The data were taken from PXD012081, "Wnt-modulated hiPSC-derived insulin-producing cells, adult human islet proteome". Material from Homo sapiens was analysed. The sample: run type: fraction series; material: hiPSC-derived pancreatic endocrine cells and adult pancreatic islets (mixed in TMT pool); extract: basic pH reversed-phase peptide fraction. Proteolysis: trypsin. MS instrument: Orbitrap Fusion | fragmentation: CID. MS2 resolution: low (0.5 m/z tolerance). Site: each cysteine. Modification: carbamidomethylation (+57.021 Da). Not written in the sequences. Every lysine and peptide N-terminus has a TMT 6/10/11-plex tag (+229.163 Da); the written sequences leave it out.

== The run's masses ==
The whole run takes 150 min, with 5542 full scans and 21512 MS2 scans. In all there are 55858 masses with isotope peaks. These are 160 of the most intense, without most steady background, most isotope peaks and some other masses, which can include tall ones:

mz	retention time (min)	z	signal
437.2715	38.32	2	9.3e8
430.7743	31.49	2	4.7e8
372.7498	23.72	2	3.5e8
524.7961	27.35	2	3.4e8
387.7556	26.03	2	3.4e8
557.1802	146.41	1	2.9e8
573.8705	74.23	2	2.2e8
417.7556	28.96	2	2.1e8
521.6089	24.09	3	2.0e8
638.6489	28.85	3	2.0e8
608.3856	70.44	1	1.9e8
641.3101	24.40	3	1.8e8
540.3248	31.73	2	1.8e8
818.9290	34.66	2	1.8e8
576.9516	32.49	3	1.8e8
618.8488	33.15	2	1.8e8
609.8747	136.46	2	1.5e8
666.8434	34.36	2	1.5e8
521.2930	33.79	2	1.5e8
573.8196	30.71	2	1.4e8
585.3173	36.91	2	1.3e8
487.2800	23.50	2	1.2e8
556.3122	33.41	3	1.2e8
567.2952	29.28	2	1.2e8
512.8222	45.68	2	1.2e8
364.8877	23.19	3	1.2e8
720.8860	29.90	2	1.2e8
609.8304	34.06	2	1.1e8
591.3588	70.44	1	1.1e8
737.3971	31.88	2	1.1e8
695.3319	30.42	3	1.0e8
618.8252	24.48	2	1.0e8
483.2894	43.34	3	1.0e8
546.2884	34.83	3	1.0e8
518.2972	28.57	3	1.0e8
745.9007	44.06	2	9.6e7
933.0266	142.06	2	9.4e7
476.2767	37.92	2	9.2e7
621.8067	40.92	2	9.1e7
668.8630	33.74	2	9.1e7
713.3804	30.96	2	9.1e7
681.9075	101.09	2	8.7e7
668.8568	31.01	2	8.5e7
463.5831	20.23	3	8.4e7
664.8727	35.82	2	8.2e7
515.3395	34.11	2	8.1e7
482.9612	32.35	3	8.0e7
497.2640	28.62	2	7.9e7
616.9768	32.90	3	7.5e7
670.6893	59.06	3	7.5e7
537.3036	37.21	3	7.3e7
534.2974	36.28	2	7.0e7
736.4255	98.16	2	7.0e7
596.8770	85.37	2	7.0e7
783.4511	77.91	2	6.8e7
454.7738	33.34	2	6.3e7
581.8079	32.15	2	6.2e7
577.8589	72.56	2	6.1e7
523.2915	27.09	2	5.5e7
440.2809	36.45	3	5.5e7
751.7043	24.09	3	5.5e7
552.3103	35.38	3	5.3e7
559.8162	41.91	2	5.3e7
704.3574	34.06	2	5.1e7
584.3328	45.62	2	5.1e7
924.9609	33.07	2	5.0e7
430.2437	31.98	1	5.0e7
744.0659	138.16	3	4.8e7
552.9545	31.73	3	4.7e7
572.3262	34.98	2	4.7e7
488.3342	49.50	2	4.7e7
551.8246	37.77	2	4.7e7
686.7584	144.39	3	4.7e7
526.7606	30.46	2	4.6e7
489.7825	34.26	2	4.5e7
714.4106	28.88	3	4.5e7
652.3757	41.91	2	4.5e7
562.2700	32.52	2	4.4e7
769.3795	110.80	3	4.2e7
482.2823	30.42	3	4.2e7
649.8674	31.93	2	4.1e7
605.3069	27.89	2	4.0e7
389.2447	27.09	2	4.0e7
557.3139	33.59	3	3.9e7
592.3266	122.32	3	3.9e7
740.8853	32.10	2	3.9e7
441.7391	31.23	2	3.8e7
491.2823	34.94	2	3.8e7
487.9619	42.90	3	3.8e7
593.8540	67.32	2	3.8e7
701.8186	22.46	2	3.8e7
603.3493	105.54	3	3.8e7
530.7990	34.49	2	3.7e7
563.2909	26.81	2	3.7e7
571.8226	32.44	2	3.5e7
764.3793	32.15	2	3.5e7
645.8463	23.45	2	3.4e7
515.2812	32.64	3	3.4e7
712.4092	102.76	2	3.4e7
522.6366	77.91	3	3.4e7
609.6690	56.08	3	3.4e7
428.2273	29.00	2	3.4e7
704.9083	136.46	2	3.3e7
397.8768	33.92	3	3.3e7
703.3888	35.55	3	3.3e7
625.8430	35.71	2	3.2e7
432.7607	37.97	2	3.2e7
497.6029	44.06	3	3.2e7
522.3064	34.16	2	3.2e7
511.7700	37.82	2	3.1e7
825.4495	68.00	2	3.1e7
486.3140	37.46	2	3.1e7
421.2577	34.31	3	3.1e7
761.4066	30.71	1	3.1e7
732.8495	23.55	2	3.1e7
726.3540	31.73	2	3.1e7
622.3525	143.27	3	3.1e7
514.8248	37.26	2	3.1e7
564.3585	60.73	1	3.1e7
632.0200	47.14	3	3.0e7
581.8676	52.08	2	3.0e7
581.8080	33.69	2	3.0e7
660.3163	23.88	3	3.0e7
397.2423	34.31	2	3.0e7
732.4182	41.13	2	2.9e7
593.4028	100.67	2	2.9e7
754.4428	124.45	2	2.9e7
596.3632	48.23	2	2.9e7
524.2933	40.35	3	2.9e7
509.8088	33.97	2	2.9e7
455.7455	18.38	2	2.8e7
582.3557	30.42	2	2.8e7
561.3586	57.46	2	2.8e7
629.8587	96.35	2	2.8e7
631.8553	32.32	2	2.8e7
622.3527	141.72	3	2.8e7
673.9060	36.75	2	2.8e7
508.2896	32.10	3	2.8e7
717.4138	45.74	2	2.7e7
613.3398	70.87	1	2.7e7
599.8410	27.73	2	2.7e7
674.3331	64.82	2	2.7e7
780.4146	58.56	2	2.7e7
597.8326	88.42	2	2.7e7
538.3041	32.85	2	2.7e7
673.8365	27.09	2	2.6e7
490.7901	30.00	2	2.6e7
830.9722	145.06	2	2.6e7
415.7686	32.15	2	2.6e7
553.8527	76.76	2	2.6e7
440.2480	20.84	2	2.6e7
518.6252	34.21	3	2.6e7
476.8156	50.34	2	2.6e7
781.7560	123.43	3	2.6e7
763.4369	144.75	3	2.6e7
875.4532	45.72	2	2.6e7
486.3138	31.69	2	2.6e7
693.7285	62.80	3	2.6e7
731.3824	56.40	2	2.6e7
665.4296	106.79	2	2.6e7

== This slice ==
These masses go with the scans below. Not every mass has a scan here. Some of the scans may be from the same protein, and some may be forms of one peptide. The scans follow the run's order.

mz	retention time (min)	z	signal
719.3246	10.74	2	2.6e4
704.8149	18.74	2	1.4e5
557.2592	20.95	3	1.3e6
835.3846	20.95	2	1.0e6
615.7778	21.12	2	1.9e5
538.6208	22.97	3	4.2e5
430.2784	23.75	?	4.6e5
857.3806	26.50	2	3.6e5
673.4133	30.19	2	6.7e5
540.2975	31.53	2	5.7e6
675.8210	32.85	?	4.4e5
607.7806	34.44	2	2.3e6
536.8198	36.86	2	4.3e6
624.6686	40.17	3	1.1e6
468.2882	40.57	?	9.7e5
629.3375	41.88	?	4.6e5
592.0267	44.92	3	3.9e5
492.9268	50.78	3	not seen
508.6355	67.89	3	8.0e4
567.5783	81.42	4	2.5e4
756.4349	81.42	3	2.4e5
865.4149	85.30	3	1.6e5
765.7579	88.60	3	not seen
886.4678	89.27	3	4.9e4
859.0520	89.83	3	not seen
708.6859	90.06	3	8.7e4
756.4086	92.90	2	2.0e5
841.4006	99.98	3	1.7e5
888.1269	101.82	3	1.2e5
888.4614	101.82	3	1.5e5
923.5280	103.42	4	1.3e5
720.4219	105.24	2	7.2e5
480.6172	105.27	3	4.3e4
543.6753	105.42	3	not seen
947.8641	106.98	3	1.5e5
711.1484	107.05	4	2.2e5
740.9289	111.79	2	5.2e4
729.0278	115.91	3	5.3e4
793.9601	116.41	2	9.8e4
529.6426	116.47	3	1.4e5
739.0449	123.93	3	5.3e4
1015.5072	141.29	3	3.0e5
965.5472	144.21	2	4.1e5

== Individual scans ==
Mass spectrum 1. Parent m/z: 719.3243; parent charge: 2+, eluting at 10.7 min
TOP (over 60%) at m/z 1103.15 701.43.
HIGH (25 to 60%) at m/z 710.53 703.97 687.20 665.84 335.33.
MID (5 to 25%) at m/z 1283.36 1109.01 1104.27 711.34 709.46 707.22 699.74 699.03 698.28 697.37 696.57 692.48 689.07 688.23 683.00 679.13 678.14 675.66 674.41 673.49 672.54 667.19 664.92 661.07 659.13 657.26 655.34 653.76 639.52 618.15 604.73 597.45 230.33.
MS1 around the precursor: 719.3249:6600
Best match: VCNQEQDCR
Probability: 90%
Source protein: Very low-density lipoprotein receptor (VLDLR, P98155)
Marked peaks:
y2 335.33
precursor-H2O²⁺ 710.53
y5 707.22

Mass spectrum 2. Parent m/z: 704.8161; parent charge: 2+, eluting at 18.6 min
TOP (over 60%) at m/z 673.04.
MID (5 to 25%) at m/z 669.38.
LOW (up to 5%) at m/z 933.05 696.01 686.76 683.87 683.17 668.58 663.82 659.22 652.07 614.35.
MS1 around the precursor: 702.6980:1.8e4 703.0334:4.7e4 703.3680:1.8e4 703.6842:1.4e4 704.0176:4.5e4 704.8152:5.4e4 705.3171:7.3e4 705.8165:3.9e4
Best match: M(ox)VCSSTCYR
Probability: 90%
Source protein: Serine--tRNA ligase, mitochondrial (SARS2, Q9NP81)
Marked peaks:
y5-NH3 669.38

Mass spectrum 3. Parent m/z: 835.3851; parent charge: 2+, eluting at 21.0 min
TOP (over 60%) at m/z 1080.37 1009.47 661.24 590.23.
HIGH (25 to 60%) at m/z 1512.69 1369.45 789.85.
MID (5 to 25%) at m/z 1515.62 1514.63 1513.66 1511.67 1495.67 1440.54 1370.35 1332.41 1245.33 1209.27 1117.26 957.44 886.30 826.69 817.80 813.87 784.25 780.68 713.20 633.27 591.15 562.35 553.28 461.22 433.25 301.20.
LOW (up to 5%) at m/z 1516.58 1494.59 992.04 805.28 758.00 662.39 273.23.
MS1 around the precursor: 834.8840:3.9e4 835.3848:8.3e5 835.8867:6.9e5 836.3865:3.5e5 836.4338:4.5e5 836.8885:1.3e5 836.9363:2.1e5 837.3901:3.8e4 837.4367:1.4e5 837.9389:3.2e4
Best match: ACEAPQACQSYR
Probability: 99%
Source protein: Thrombospondin type-1 domain-containing protein 7A (THSD7A, Q9UPZ6)
Marked peaks:
y8 1009.47
b4 661.24
b3 590.23
y9 1080.37
y11 1369.45
a3 562.35
b7 957.44
b6 886.30
y10 1209.27
b2 461.22
b1 301.20
b8 1117.26
a4 633.27
b9 1245.33
b11 1495.67
y6 784.25
y5 713.20
b10 1332.41
b3+i 591.15
a2 433.25
y11+i 1370.35
y4 553.28
b4+i 662.39
a1 273.23

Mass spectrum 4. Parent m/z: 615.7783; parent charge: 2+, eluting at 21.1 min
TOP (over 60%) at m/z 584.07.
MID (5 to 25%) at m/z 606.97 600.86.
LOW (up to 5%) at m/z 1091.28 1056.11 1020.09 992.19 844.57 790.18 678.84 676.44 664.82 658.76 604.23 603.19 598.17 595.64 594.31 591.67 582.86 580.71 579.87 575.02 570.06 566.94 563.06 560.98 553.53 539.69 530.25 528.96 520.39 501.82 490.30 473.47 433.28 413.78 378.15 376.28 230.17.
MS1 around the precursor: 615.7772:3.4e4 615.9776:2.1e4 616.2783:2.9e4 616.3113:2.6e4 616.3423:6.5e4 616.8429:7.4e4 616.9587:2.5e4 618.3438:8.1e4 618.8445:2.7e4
Best match: SMM(ox)SMGADR
Probability: 50%
Other possibilities: SM(ox)MSMGADR 30%; SMMSM(ox)GADR 10%
Source protein: Protein SON (SON, P18583)
Marked peaks (best match):
precursor-H2O²⁺ 606.97

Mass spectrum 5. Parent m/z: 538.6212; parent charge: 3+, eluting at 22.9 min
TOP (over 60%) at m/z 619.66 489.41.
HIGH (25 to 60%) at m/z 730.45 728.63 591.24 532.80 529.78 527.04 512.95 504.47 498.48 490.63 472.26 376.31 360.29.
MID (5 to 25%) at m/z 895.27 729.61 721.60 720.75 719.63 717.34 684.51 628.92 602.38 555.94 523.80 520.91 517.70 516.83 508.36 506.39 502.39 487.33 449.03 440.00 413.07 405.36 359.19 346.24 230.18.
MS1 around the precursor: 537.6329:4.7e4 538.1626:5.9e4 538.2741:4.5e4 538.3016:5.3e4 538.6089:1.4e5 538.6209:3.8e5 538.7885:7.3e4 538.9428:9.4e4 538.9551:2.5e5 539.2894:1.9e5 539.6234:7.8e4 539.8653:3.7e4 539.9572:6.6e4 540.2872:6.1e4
Best match: RGFEGSCSQK
Probability: 99%
Source protein: 17S U2 SnRNP complex component HTATSF1 (HTATSF1, O43719)
Marked peaks:
b9²⁺ 619.66
precursor-H2O³⁺ 532.80
y1 376.31
y7²⁺ 512.95
b4²⁺ 360.29
y2 504.47
y3 591.24
y6 895.27
y1-NH3 359.19
b8²⁺ 555.94
y2-NH3 487.33

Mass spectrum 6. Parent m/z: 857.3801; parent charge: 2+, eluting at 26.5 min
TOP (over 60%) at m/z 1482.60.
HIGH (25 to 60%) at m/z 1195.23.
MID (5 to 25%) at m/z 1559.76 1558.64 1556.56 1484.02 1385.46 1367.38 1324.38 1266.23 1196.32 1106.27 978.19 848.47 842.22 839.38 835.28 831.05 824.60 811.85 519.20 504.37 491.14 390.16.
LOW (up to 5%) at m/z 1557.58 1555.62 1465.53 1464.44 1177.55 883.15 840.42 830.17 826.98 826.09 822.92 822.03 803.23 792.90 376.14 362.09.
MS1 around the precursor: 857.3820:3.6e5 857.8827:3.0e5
Best match: CEPSQFQCTN(deam)GR
Probability: 99%
Source protein: Very low-density lipoprotein receptor (VLDLR, P98155)
Marked peaks:
b10 1482.60
y10 1195.23
b2 519.20
precursor-H2O²⁺ 848.47
y10+i 1196.32
b5 831.05
b1 390.16
b7 1106.27
a2 491.14
b8 1266.23
b6 978.19
b9 1367.38
y11 1324.38
y7 883.15
a1 362.09
b10-H2O 1464.44
a5 803.23

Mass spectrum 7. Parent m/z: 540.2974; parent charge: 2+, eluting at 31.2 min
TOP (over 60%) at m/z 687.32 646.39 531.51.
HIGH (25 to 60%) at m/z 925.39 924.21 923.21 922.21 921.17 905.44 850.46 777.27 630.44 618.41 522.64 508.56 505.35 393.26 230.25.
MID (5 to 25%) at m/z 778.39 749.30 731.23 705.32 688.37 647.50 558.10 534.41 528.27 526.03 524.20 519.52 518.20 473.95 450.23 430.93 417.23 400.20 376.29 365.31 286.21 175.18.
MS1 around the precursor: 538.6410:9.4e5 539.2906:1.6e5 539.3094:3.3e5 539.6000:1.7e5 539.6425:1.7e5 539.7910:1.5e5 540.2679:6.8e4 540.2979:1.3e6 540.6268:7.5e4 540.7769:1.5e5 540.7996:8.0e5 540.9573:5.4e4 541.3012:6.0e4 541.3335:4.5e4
Best match: YGPVMQR
Probability: 99%
Source protein: Nck-associated protein 1 (NCKAP1, Q9Y2A7)
Marked peaks:
b4 646.39
y6 687.32
precursor-H2O²⁺ 531.51
b6 905.44
b5 777.27
b1 393.26
a4 618.41
y5 630.44
b2 450.23
y1 175.18
a1 365.31
y3-NH3 417.23
y2-NH3 286.21
b4+i 647.50
y6+i 688.37
b5+i 778.39

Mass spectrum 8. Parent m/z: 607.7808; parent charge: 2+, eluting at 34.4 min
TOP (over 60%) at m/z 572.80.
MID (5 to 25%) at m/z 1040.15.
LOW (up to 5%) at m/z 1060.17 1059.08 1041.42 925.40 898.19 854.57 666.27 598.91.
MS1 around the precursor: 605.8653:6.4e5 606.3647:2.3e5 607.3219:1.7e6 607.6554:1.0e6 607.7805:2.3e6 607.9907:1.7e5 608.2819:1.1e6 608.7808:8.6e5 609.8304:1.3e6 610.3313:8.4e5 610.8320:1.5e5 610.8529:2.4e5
Best match: SMMSMGADR
Probability: 90%
Source protein: Protein SON (SON, P18583)
Marked peaks:
b8 1040.15
precursor-H2O²⁺ 598.91
b7 925.40
b4 666.27

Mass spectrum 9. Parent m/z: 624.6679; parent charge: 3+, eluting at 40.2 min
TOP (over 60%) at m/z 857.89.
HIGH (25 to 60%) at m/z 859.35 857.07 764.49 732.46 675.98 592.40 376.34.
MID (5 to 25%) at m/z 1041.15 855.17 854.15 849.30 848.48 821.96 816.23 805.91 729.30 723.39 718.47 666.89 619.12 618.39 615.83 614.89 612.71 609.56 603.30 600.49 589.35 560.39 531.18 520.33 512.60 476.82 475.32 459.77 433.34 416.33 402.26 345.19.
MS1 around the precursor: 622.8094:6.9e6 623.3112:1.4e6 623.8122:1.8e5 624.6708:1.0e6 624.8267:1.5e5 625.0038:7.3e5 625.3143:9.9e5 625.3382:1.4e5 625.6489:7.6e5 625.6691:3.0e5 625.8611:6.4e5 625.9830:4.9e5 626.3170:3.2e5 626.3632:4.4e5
Best match: DKESGGSGSSLFSR
Probability: 99%
Source protein: Monocarboxylate transporter 10 (SLC16A10, Q8TF71)
Marked peaks:
y5-NH3 592.40
y13²⁺ 764.49
b11²⁺ 732.46
b10²⁺ 675.98
b13²⁺ 849.30
b10-H2O²⁺ 666.89
b3²⁺ 416.33
b11-H2O²⁺ 723.39
b12²⁺ 805.91
b1 345.19
b7²⁺ 560.39
y5 609.56
b4²⁺ 459.77

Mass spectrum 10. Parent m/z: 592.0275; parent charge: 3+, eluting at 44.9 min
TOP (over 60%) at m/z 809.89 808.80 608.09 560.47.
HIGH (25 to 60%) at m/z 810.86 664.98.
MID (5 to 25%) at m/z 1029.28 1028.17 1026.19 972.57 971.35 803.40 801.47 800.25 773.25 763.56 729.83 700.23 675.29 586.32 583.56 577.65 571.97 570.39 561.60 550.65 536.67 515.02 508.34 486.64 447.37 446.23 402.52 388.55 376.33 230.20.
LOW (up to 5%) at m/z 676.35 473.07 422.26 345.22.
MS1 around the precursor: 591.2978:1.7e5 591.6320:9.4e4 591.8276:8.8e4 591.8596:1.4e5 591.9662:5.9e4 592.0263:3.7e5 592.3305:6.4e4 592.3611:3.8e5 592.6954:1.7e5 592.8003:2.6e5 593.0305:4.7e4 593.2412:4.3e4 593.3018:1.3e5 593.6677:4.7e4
Best match: SEKPAGADLAK
Probability: 99%
Source protein: Elongin-A (ELOA, Q14241)
Marked peaks:
b8²⁺ 608.09
y3 560.47
y9²⁺ 664.98
y6²⁺ or b3²⁺ 402.52
b6²⁺ 515.02
precursor-H2O³⁺ 586.32
b7²⁺ 550.65
b10²⁺ 700.23
y2 447.37
y6 or b3 803.40
y1 376.33
y4 675.29
b2 446.23
y3+i 561.60

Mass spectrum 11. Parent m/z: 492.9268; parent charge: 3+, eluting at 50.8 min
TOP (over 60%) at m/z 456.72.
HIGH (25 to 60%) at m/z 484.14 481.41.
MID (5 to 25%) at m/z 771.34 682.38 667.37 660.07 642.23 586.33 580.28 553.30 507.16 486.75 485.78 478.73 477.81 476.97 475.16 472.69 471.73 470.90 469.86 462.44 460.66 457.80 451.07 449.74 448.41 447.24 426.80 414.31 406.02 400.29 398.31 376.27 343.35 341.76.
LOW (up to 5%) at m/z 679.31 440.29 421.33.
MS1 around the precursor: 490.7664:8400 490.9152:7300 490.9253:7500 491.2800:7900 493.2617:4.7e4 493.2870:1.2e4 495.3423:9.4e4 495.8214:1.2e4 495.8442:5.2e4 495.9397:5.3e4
Best match: LPLEQCTGSSR
Probability: 90%
Source protein: Cadherin EGF LAG seven-pass G-type receptor 2 (CELSR2, Q9HCU4)
Marked peaks:
b5²⁺ or y4 406.02
y5 507.16
b6-H2O²⁺ 476.97
b1 343.35
b6²⁺ 485.78
y6 667.37
y7²⁺ 398.31
b3 553.30
b4 682.38
b2 440.29

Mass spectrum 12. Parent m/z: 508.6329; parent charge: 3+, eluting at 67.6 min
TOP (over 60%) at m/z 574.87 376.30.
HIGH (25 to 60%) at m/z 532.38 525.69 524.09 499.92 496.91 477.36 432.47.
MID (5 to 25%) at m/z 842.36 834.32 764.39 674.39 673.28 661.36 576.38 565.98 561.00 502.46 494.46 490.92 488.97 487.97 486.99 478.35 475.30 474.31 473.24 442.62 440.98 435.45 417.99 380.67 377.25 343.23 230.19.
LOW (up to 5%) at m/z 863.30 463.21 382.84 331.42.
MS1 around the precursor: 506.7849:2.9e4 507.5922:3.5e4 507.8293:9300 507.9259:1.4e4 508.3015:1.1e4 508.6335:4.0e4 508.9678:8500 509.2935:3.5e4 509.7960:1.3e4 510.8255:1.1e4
Best match: QTSAFVEGVK
Probability: 99%
Source protein: tRNA pseudouridine(38/39) synthase (PUS3, Q9BZE2)
Marked peaks:
b9²⁺ 574.87
y1 376.30
b7²⁺ 496.91
b8²⁺ 525.69
b6²⁺ 432.47
y3 532.38
y2 475.30
b5 764.39
y1+i 377.25
y4 661.36
y5²⁺ 380.67
b9-H2O²⁺ 565.98
y4²⁺ 331.42
b5²⁺ 382.84

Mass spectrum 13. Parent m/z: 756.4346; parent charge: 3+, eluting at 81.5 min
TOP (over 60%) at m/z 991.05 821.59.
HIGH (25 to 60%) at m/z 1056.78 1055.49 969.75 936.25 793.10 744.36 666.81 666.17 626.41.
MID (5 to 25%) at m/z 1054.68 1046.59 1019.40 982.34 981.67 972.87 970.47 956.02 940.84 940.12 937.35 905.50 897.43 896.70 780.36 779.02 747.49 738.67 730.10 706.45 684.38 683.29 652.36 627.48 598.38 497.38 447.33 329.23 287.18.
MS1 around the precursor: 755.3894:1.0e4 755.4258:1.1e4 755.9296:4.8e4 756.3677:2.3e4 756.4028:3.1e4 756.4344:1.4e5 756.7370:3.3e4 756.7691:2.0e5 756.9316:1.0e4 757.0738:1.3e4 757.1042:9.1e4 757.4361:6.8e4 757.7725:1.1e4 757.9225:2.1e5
Best match: GPLEPGPPKPGVPQEPGR
Probability: 90%
Source protein: RanBP-type and C3HC4-type zinc finger-containing protein 1 (RBCK1, Q9BYM8)
Marked peaks:
y14²⁺ 821.59
y17²⁺ 991.05
b4 626.41
y12²⁺ 744.36
b12²⁺ 793.10
y9 936.25
b9²⁺ 666.81
b15²⁺ 970.47
b14-H2O²⁺ 896.70
y6 683.29
y3 329.23
b1 287.18
b6 780.36
y9+i 937.35
a4 598.38
b4+i 627.48
b3 497.38
b14²⁺ 905.50
y6+i 684.38

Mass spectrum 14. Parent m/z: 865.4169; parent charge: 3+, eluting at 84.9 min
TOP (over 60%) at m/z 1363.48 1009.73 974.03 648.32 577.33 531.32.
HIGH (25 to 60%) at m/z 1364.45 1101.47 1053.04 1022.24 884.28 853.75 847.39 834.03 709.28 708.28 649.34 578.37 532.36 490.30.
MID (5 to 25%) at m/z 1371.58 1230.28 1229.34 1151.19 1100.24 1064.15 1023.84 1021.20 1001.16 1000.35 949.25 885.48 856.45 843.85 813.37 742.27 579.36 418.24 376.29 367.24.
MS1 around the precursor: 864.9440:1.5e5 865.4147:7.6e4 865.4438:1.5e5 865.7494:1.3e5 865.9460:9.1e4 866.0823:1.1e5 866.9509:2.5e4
Best match: TSIPNAASEEGDEDDWASNK
Probability: 99%
Source protein: Wee1-like protein kinase (WEE1, P30291)
Marked peaks:
b3 531.32
b17²⁺ 1009.73
y4 648.32
y3 577.33
b16²⁺ 974.03
b18²⁺ 1053.04
y2 490.30
b3+i 532.36
y4+i 649.34
y3+i 578.37
b19-H2O²⁺ or b19-NH3²⁺ 1101.47
b6 813.37
y17-NH3²⁺ or y17-H2O²⁺ 1023.84
b17-H2O²⁺ 1000.35
y1 376.29
b5 742.27
b2 418.24

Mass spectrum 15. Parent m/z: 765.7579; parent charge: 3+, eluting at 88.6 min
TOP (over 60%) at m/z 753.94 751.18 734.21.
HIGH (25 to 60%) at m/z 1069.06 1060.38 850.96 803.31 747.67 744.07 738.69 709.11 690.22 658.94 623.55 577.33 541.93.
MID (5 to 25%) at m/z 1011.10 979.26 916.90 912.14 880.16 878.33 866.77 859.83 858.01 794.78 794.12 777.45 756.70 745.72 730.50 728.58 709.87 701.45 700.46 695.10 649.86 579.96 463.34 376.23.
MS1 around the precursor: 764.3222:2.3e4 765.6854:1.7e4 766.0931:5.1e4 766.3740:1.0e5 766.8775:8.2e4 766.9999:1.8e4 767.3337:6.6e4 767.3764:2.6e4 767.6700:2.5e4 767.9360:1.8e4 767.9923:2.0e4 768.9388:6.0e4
Best match: SDRETLLNSATTSLNSK
Probability: 99%
Source protein: T-complex protein 1 subunit delta (CCT4, P50991)
Marked peaks:
y3 577.33
b10²⁺ 658.94
b14-H2O²⁺ 850.96
y4 690.22
b13²⁺ 803.31
b11²⁺ 709.11
b9²⁺ 623.55
b14²⁺ 859.83
y7 979.26
y5 777.45
b15²⁺ 916.90
b10-H2O²⁺ 649.86
y12-H2O²⁺ 730.50
y1 376.23
y2 463.34
y6 878.33
b8²⁺ 579.96

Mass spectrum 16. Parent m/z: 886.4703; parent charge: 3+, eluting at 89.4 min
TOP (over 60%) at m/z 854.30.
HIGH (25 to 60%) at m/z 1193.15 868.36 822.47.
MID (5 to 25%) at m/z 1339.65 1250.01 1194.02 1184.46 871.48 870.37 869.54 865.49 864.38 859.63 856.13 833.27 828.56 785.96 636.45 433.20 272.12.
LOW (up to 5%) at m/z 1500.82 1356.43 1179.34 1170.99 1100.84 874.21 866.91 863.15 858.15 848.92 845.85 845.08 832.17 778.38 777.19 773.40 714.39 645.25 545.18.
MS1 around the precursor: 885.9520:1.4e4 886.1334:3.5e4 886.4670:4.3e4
Best match: NLEQLGGTVTNPGGSGTSSRLEPR as its M+1 isotope
Probability: 75%
Source protein: Syntaxin-binding protein 2 (STXBP2, Q15833), if the peptide is right
Marked peaks:
b22²⁺ 1193.15
b22-H2O²⁺ or b22-NH3²⁺ 1184.46
b11-NH3 1339.65
y2 272.12
y22²⁺ 1100.84
b4 714.39

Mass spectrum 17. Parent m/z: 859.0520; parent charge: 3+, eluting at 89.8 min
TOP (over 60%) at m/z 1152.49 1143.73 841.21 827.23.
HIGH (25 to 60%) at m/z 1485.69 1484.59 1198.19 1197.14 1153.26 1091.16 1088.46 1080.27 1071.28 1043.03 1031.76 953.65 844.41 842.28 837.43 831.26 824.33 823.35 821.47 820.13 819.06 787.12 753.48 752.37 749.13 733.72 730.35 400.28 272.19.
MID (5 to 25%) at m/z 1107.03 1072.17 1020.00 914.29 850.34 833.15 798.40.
Best match: TGSCCGPTFSSLSCGGGCLQPR
Probability: 90%
Marked peaks:
b20²⁺ 1152.49
b12-H2O²⁺ 733.72
y2 272.19
b19²⁺ 1088.46
y8 844.41
b18²⁺ 1031.76
b12 1484.59
b12+i 1485.69
y10 1091.16
y3 400.28
y6 730.35
y7 787.12
b16-H2O²⁺ 914.29

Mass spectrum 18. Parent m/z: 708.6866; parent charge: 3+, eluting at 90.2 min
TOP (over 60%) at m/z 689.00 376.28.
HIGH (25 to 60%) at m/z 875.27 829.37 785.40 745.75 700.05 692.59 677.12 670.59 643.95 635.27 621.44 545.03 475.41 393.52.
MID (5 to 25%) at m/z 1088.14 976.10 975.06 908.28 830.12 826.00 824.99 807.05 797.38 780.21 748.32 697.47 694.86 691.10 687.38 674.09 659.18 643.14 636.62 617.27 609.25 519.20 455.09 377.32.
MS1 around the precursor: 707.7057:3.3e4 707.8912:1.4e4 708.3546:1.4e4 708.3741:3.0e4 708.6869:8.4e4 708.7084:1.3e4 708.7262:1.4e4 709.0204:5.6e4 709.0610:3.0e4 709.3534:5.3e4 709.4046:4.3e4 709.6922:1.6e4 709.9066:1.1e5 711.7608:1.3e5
Best match: EAEEDGDLQCLCVK
Probability: 99%
Source protein: Platelet factor 4 variant (PF4V1, P10720) (or a close relative)
Marked peaks:
b10²⁺ 689.00
y1 376.28
y3 635.27
b11²⁺ 745.75
y2 475.41
b5-H2O 785.40
b8²⁺ 545.03
y4 748.32
b9²⁺ 609.25
y1+i 377.32
y5 908.28
y3-H2O 617.27

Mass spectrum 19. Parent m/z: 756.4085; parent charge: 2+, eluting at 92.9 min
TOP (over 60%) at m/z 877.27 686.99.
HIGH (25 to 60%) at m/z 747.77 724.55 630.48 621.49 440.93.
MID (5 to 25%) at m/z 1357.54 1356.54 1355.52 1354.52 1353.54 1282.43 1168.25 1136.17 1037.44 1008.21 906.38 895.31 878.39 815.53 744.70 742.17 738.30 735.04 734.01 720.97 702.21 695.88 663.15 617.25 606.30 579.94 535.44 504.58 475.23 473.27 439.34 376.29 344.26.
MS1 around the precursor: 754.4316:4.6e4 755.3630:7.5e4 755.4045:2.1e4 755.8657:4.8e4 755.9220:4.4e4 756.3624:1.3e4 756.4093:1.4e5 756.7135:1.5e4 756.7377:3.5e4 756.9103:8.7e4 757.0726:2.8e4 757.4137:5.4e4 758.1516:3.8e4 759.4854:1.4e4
Best match: NMMGTMIQK
Probability: 99%
Source protein: Nuclear factor NF-kappa-B p100 subunit (NFKB2, Q00653)
Marked peaks:
b6-H2O 877.27
precursor-H2O²⁺ 747.77
b6-H2O+i 878.39
y7 1037.44
y6 906.38
y1 376.29
b2 475.23
b3 606.30
b6 895.31
b1 344.26
y3 617.25
b4 663.15

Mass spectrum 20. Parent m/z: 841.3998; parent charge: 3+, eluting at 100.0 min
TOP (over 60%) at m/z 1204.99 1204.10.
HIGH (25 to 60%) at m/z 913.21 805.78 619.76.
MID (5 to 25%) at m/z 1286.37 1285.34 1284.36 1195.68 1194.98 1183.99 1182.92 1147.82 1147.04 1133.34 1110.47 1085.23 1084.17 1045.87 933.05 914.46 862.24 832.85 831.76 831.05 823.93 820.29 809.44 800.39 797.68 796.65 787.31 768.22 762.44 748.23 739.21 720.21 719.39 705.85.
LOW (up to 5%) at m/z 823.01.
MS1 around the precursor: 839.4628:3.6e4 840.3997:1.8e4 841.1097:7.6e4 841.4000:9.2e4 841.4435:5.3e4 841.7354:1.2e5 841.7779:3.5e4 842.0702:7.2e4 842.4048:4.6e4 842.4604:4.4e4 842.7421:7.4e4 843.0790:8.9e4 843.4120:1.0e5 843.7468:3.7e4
Best match: LNDNGGLPPVSVDTEESHDSNP
Probability: 90%
Source protein: Isoform 2 of Neuronal-specific septin-3 (SEPTIN3, Q9UH03-2)
Marked peaks:
b21²⁺ 1204.10
y15²⁺ 805.78
b7 913.21
b20²⁺ 1147.04
y7-NH3 768.22
b18²⁺ 1045.87
y16²⁺ 862.24
b6 800.39

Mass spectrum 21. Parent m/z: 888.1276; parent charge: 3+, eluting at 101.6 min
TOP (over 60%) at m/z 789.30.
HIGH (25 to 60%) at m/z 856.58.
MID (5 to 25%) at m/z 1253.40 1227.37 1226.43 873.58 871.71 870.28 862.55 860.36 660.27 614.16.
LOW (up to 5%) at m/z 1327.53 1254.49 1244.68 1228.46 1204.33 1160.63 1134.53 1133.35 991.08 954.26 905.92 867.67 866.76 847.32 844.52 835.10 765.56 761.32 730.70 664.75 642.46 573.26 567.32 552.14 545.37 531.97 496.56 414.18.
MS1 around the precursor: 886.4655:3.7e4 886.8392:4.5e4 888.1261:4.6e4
Best match: LTESSDEAAAMTPPEEELKR
Probability: 99%
Source protein: Isoform 2 of Rab3 GTPase-activating protein catalytic subunit (RAB3GAP1, Q15042-3)
Marked peaks:
b4 660.27
y8²⁺ 614.16
b15-H2O²⁺ or b15-NH3²⁺ 871.71
y8 1226.43
y8+i 1227.37
y19²⁺ 1160.63
b19²⁺ 1244.68
b9 1133.35
b3 573.26
b9+i 1134.53

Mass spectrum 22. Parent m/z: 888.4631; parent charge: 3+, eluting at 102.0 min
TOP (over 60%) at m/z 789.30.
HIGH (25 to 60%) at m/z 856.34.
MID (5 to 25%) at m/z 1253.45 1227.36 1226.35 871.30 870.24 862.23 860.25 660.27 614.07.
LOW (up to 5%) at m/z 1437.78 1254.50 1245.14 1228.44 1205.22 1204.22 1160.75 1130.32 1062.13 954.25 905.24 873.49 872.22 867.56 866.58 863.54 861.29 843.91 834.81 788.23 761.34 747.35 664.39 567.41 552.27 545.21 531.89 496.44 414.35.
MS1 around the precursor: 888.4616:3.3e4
Best match: LTESSDEAAAMTPPEEELKR as its M+1 isotope
Probability: 85%
Source protein: Isoform 2 of Rab3 GTPase-activating protein catalytic subunit (RAB3GAP1, Q15042-3)
Marked peaks:
b4 660.27
y8²⁺ 614.07
y8 1226.35
y8+i 1227.36
b15-H2O²⁺ 871.30
b6 862.23
a3 545.21
y9²⁺ 664.39
b10 1204.22
b8 1062.13
b10+i 1205.22
b5 747.35

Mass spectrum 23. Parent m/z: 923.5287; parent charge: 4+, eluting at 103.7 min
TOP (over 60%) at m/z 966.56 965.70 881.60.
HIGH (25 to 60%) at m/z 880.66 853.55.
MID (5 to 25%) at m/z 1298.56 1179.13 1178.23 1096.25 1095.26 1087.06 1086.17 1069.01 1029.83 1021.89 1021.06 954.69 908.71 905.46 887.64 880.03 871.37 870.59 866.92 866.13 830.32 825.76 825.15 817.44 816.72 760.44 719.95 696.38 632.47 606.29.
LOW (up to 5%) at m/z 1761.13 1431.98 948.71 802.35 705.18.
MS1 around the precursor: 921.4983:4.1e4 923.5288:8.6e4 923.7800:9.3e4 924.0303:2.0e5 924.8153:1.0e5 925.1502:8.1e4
Best match: NKEPPAPAQQLQPQPVAVQGPEPARVEK
Probability: 90%
Source protein: Putative divalent cation/proton antiporter TMEM165 (TMEM165, Q9HC07)
Marked peaks:
y16²⁺ 965.70
y14²⁺ 853.55
b12²⁺ 880.66
y4 760.44
b11²⁺ 816.72
y17-H2O²⁺ 1021.06
b3 830.32
b9²⁺ 696.38
y22³⁺ 866.13
y25³⁺ 954.69
y17²⁺ or b25³⁺ 1029.83
b8²⁺ 632.47
y22²⁺ 1298.56
y11²⁺ 719.95
a3 802.35

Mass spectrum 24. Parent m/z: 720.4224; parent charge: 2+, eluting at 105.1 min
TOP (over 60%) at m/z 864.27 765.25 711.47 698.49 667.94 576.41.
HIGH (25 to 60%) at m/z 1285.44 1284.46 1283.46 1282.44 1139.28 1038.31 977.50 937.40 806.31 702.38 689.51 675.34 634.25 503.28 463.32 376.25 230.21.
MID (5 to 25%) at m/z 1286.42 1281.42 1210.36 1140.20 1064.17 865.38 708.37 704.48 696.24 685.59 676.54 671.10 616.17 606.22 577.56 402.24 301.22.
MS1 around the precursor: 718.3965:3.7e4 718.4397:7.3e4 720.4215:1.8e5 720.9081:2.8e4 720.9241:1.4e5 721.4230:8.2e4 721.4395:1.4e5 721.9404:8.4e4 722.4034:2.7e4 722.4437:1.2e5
Best match: ATTMMVLSK
Probability: 99%
Source protein: Asparaginyl-tRNA synthetase (NARS2, Q96I59)
Marked peaks:
precursor-H2O²⁺ 711.47
b6 864.27
y3 576.41
b5 765.25
b7 977.50
y2 463.32
y4 675.34
b4 634.25
y5 806.31
y6 937.40
y8 1139.28
y1 376.25
y7 1038.31
b3 503.28
b1 301.22
b6+i 865.38
a4 606.22
b2 402.24
y8+i 1140.20
y3+i 577.56
b4-H2O 616.17

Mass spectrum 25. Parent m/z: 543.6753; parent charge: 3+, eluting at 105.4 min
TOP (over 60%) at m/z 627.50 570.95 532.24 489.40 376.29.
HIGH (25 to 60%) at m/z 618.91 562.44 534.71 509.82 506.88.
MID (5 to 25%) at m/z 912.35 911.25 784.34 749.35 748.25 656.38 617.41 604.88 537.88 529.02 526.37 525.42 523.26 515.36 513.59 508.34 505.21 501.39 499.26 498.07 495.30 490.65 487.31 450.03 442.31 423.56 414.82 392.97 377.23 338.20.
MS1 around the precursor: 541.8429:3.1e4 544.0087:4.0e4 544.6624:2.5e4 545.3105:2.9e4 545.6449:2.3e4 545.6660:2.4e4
Best match: VLTLQNNQLK
Probability: 99%
Source protein: Leucine-rich repeat-containing G-protein coupled receptor 4 (LGR4, Q9BXB1)
Marked peaks:
b9²⁺ 627.50
b8²⁺ 570.95
y1 376.29
y2 489.40
b7²⁺ 506.88
precursor-H2O³⁺ 537.88
b3-H2O 525.42
y3 617.41
b4 656.38
y5²⁺ 423.56
y1+i 377.23
a3 515.36
b6²⁺ 450.03
b5²⁺ 392.97
b2 442.31
y6²⁺ 487.31

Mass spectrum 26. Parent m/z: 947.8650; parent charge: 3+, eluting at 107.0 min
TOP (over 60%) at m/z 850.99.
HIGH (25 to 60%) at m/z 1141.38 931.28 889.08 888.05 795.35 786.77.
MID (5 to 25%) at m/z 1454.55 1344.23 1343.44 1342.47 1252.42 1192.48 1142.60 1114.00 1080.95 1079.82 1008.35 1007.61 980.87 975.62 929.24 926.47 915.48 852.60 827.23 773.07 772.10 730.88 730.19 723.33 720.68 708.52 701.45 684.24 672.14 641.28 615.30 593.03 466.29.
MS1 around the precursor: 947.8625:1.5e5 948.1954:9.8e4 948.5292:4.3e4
Best match: QEQPDKFQIQPLPQSENK
Probability: 90%
Source protein: PHD finger protein 21A (PHF21A, Q96BD5)
Marked peaks:
b10²⁺ 850.99
y6 931.28
y8 1141.38
b9²⁺ 786.77
a4 684.24
b6²⁺ 593.03
b5 827.23
b8²⁺ 730.19
y15²⁺ 1114.00
y13²⁺ 1008.35
b3 615.30
y6²⁺ 466.29

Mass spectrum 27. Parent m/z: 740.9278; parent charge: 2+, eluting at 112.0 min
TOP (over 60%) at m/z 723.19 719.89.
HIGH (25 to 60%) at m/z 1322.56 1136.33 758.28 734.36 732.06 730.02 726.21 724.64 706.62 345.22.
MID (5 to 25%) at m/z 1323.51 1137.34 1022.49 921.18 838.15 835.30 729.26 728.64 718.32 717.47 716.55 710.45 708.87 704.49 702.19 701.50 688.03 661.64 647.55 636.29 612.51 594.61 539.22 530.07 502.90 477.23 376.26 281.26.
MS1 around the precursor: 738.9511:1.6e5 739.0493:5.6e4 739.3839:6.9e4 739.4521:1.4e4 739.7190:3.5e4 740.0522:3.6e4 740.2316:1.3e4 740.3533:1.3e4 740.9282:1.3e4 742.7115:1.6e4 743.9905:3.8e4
Best match: N(deam)NALDFVTK
Probability: 80%
Other possibilities: NN(deam)ALDFVTK 15%
Source protein: Apolipoprotein B-100 (APOB, P04114)
Marked peaks (best match):
y4 723.19
precursor-H2O²⁺ 732.06
y8 1136.33
b1 345.22
b5 758.28
y1 376.26
y8+i 1137.34
y5 838.15
b3 530.07
y2 477.23
y7 1022.49

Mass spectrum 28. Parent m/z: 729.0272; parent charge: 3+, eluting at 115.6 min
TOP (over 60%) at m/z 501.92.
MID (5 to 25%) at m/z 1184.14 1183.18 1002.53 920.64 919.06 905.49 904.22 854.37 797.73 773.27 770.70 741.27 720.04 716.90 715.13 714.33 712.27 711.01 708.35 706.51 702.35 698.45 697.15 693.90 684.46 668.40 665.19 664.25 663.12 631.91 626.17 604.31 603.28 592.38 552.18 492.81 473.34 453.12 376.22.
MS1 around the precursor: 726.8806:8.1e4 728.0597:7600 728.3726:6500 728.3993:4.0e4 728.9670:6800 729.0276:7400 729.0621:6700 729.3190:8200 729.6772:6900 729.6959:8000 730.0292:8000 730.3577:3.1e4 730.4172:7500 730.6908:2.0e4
Best match: SGISMDDFTPPGSGACK
Probability: 90%
Source protein: Peroxynitrite isomerase THAP4 (THAP4, Q8WY91)
Marked peaks:
y8²⁺ 501.92
y7 905.49
y10²⁺ 626.17
y8 1002.53
y1 376.22
b9²⁺ 592.38
y7²⁺ 453.12
b10-H2O²⁺ 631.91
y9²⁺ 552.18
y4 664.25
y8-H2O²⁺ 492.81

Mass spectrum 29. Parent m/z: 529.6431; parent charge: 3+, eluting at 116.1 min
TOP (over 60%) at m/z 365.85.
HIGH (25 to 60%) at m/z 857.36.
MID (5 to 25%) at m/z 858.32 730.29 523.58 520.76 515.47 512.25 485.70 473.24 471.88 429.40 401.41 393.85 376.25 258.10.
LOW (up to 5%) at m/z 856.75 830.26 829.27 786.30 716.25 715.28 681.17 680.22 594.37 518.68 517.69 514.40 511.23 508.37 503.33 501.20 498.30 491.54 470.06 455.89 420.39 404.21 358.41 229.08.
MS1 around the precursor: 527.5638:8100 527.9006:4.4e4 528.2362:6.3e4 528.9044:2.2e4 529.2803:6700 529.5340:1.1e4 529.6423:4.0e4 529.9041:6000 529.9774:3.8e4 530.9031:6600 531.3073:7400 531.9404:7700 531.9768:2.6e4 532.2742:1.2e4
Best match: FGLPAAAPCPK
Probability: 99%
Source protein: Cadherin EGF LAG seven-pass G-type receptor 2 (CELSR2, Q9HCU4)
Marked peaks:
y4²⁺ 365.85
b7 857.36
b6²⁺ 393.85
b7²⁺ 429.40
y4 730.29
y8²⁺ 520.76
y2 473.24
b7+i 858.32
y1 376.25
b5 715.28
b6 786.30

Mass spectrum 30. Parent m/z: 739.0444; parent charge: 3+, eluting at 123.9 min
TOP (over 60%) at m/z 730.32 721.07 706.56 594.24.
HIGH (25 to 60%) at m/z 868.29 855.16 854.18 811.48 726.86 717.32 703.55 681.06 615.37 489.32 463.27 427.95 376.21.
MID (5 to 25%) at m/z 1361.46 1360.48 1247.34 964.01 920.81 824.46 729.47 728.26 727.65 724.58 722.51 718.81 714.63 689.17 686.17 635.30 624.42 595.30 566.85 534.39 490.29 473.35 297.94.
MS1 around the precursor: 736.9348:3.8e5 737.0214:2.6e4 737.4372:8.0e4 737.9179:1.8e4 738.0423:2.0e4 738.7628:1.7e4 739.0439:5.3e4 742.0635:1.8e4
Best match: ILDESEDTDLPYPPPQR as its M+1 isotope
Probability: 40%
Marked peaks:
y5 594.24
y7 854.18
y7²⁺ 427.95
b10²⁺ 681.06
b9-H2O²⁺ 615.37
b9²⁺ 624.42
y5+i 595.30
y5²⁺ 297.94
b10 1360.48
b9 1247.34
y12²⁺ 714.63
b8²⁺ 566.85

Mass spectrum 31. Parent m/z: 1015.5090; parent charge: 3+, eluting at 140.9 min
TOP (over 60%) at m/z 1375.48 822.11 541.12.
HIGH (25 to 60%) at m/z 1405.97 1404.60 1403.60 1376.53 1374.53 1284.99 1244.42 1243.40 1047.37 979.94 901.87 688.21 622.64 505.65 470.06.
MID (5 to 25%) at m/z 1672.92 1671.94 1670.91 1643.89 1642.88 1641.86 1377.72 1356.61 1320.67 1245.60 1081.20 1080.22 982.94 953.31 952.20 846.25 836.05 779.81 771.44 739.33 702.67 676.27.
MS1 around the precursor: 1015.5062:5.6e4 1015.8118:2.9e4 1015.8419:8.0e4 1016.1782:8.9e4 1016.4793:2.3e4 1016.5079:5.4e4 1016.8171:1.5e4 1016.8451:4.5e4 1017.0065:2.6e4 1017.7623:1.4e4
Best match: QAGGPVQAAAYCPGLPASCLAVQAAACR
Probability: 90%
Source protein: Uncharacterized protein C2orf72 (C2orf72, A6NCS6)
Marked peaks:
y13 1374.53
y17²⁺ 901.87
b11 1243.40
b11+i 1244.42
b12 1403.60
b24²⁺ 1284.99
b15+i 1671.94
b15 1670.91
y6 676.27
y13-H2O 1356.61
y18²⁺ 982.94
b25²⁺ 1320.67
b14²⁺ 779.81
b15²⁺ 836.05
y16 1641.86
b6 739.33
y8 846.25

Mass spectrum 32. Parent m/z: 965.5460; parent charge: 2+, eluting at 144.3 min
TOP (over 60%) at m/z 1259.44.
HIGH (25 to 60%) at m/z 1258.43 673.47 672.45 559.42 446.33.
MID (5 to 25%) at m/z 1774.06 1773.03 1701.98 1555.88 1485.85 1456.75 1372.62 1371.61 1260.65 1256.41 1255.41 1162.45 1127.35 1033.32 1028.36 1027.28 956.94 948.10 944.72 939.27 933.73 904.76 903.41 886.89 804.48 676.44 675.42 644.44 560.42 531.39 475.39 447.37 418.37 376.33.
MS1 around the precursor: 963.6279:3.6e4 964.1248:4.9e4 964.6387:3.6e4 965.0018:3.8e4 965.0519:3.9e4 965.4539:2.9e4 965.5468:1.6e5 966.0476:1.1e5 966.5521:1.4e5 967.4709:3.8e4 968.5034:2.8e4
Best match: SELLPEEVEAEVK
Probability: 99%
Source protein: Nucleolar protein 58 (NOP58, Q9Y2X3)
Marked peaks:
b4 672.45
b3 559.42
b2 446.33
b4+i 673.47
b3+i 560.42
y4 675.42
y1 376.33
y2 475.39
y6 903.41
y5 804.48
a4 644.44
b2+i 447.37
a3 531.39
a2 418.37
y4+i 676.44

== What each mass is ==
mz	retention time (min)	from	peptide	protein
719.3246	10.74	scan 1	VCNQEQDCR	VLDLR
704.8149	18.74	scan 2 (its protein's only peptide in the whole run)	M(ox)VCSSTCYR	SARS2 (rests on one peptide)
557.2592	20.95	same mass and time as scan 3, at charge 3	ACEAPQACQSYR	THSD7A
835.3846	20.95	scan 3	ACEAPQACQSYR	THSD7A
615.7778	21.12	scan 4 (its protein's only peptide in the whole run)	SMM(ox)SMGADR (site uncertain)	SON (rests on one peptide)
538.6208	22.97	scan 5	RGFEGSCSQK	HTATSF1
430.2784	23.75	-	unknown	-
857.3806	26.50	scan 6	CEPSQFQCTN(deam)GR	VLDLR
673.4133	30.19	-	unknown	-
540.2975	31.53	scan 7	YGPVMQR	NCKAP1
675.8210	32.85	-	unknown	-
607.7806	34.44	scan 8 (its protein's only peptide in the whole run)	SMMSMGADR	SON (rests on one peptide)
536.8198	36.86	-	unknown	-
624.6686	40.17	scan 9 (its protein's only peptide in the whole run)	DKESGGSGSSLFSR	SLC16A10 (rests on one peptide)
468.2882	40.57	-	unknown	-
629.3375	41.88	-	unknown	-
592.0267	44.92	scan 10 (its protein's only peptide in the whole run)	SEKPAGADLAK	ELOA (rests on one peptide)
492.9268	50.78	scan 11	LPLEQCTGSSR	CELSR2
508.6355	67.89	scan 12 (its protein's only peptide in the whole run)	QTSAFVEGVK	PUS3 (rests on one peptide)
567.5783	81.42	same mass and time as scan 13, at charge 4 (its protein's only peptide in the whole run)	GPLEPGPPKPGVPQEPGR	RBCK1 (rests on one peptide)
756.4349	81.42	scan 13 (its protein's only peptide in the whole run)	GPLEPGPPKPGVPQEPGR	RBCK1 (rests on one peptide)
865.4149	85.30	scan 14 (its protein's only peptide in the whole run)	TSIPNAASEEGDEDDWASNK	WEE1 (rests on one peptide)
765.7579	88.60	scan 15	SDRETLLNSATTSLNSK	CCT4
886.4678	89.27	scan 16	NLEQLGGTVTNPGGSGTSSRLEPR as its M+1 isotope (uncertain)	STXBP2, if the peptide is right
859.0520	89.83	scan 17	TGSCCGPTFSSLSCGGGCLQPR	-
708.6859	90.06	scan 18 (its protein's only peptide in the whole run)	EAEEDGDLQCLCVK	PF4V1 (or a close relative) (rests on one peptide)
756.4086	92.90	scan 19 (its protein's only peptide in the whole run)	NMMGTMIQK	NFKB2 (rests on one peptide)
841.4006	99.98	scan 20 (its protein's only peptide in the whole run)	LNDNGGLPPVSVDTEESHDSNP	SEPTIN3 (rests on one peptide)
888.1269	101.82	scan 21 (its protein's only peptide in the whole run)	LTESSDEAAAMTPPEEELKR	RAB3GAP1 (rests on one peptide)
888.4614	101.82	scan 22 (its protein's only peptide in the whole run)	LTESSDEAAAMTPPEEELKR as its M+1 isotope	RAB3GAP1 (rests on one peptide)
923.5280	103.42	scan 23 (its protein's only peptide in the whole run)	NKEPPAPAQQLQPQPVAVQGPEPARVEK	TMEM165 (rests on one peptide)
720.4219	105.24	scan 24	ATTMMVLSK	NARS2
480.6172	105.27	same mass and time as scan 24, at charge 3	ATTMMVLSK	NARS2
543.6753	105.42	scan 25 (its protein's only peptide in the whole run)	VLTLQNNQLK	LGR4 (rests on one peptide)
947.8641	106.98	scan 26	QEQPDKFQIQPLPQSENK	PHF21A
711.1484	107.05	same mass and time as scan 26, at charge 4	QEQPDKFQIQPLPQSENK	PHF21A
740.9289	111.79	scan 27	N(deam)NALDFVTK (site uncertain)	APOB
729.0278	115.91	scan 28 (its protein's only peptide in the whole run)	SGISMDDFTPPGSGACK	THAP4 (rests on one peptide)
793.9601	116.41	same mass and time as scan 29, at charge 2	FGLPAAAPCPK	CELSR2
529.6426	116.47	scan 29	FGLPAAAPCPK	CELSR2
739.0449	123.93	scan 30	ILDESEDTDLPYPPPQR as its M+1 isotope (only a guess)	-
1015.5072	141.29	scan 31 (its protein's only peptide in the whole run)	QAGGPVQAAAYCPGLPASCLAVQAAACR	C2orf72 (rests on one peptide)
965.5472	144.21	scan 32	SELLPEEVEAEVK	NOP58

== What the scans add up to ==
- Scans 1 and 6: 2 peptides of Very low-density lipoprotein receptor (VLDLR, P98155). These scans cover residues 33-44 and 337-345 of its 873 residues.
- Scans 11 and 29: 2 peptides of Cadherin EGF LAG seven-pass G-type receptor 2 (CELSR2, Q9HCU4). These scans cover residues 1991-2001 and 2856-2866 of its 2923 residues.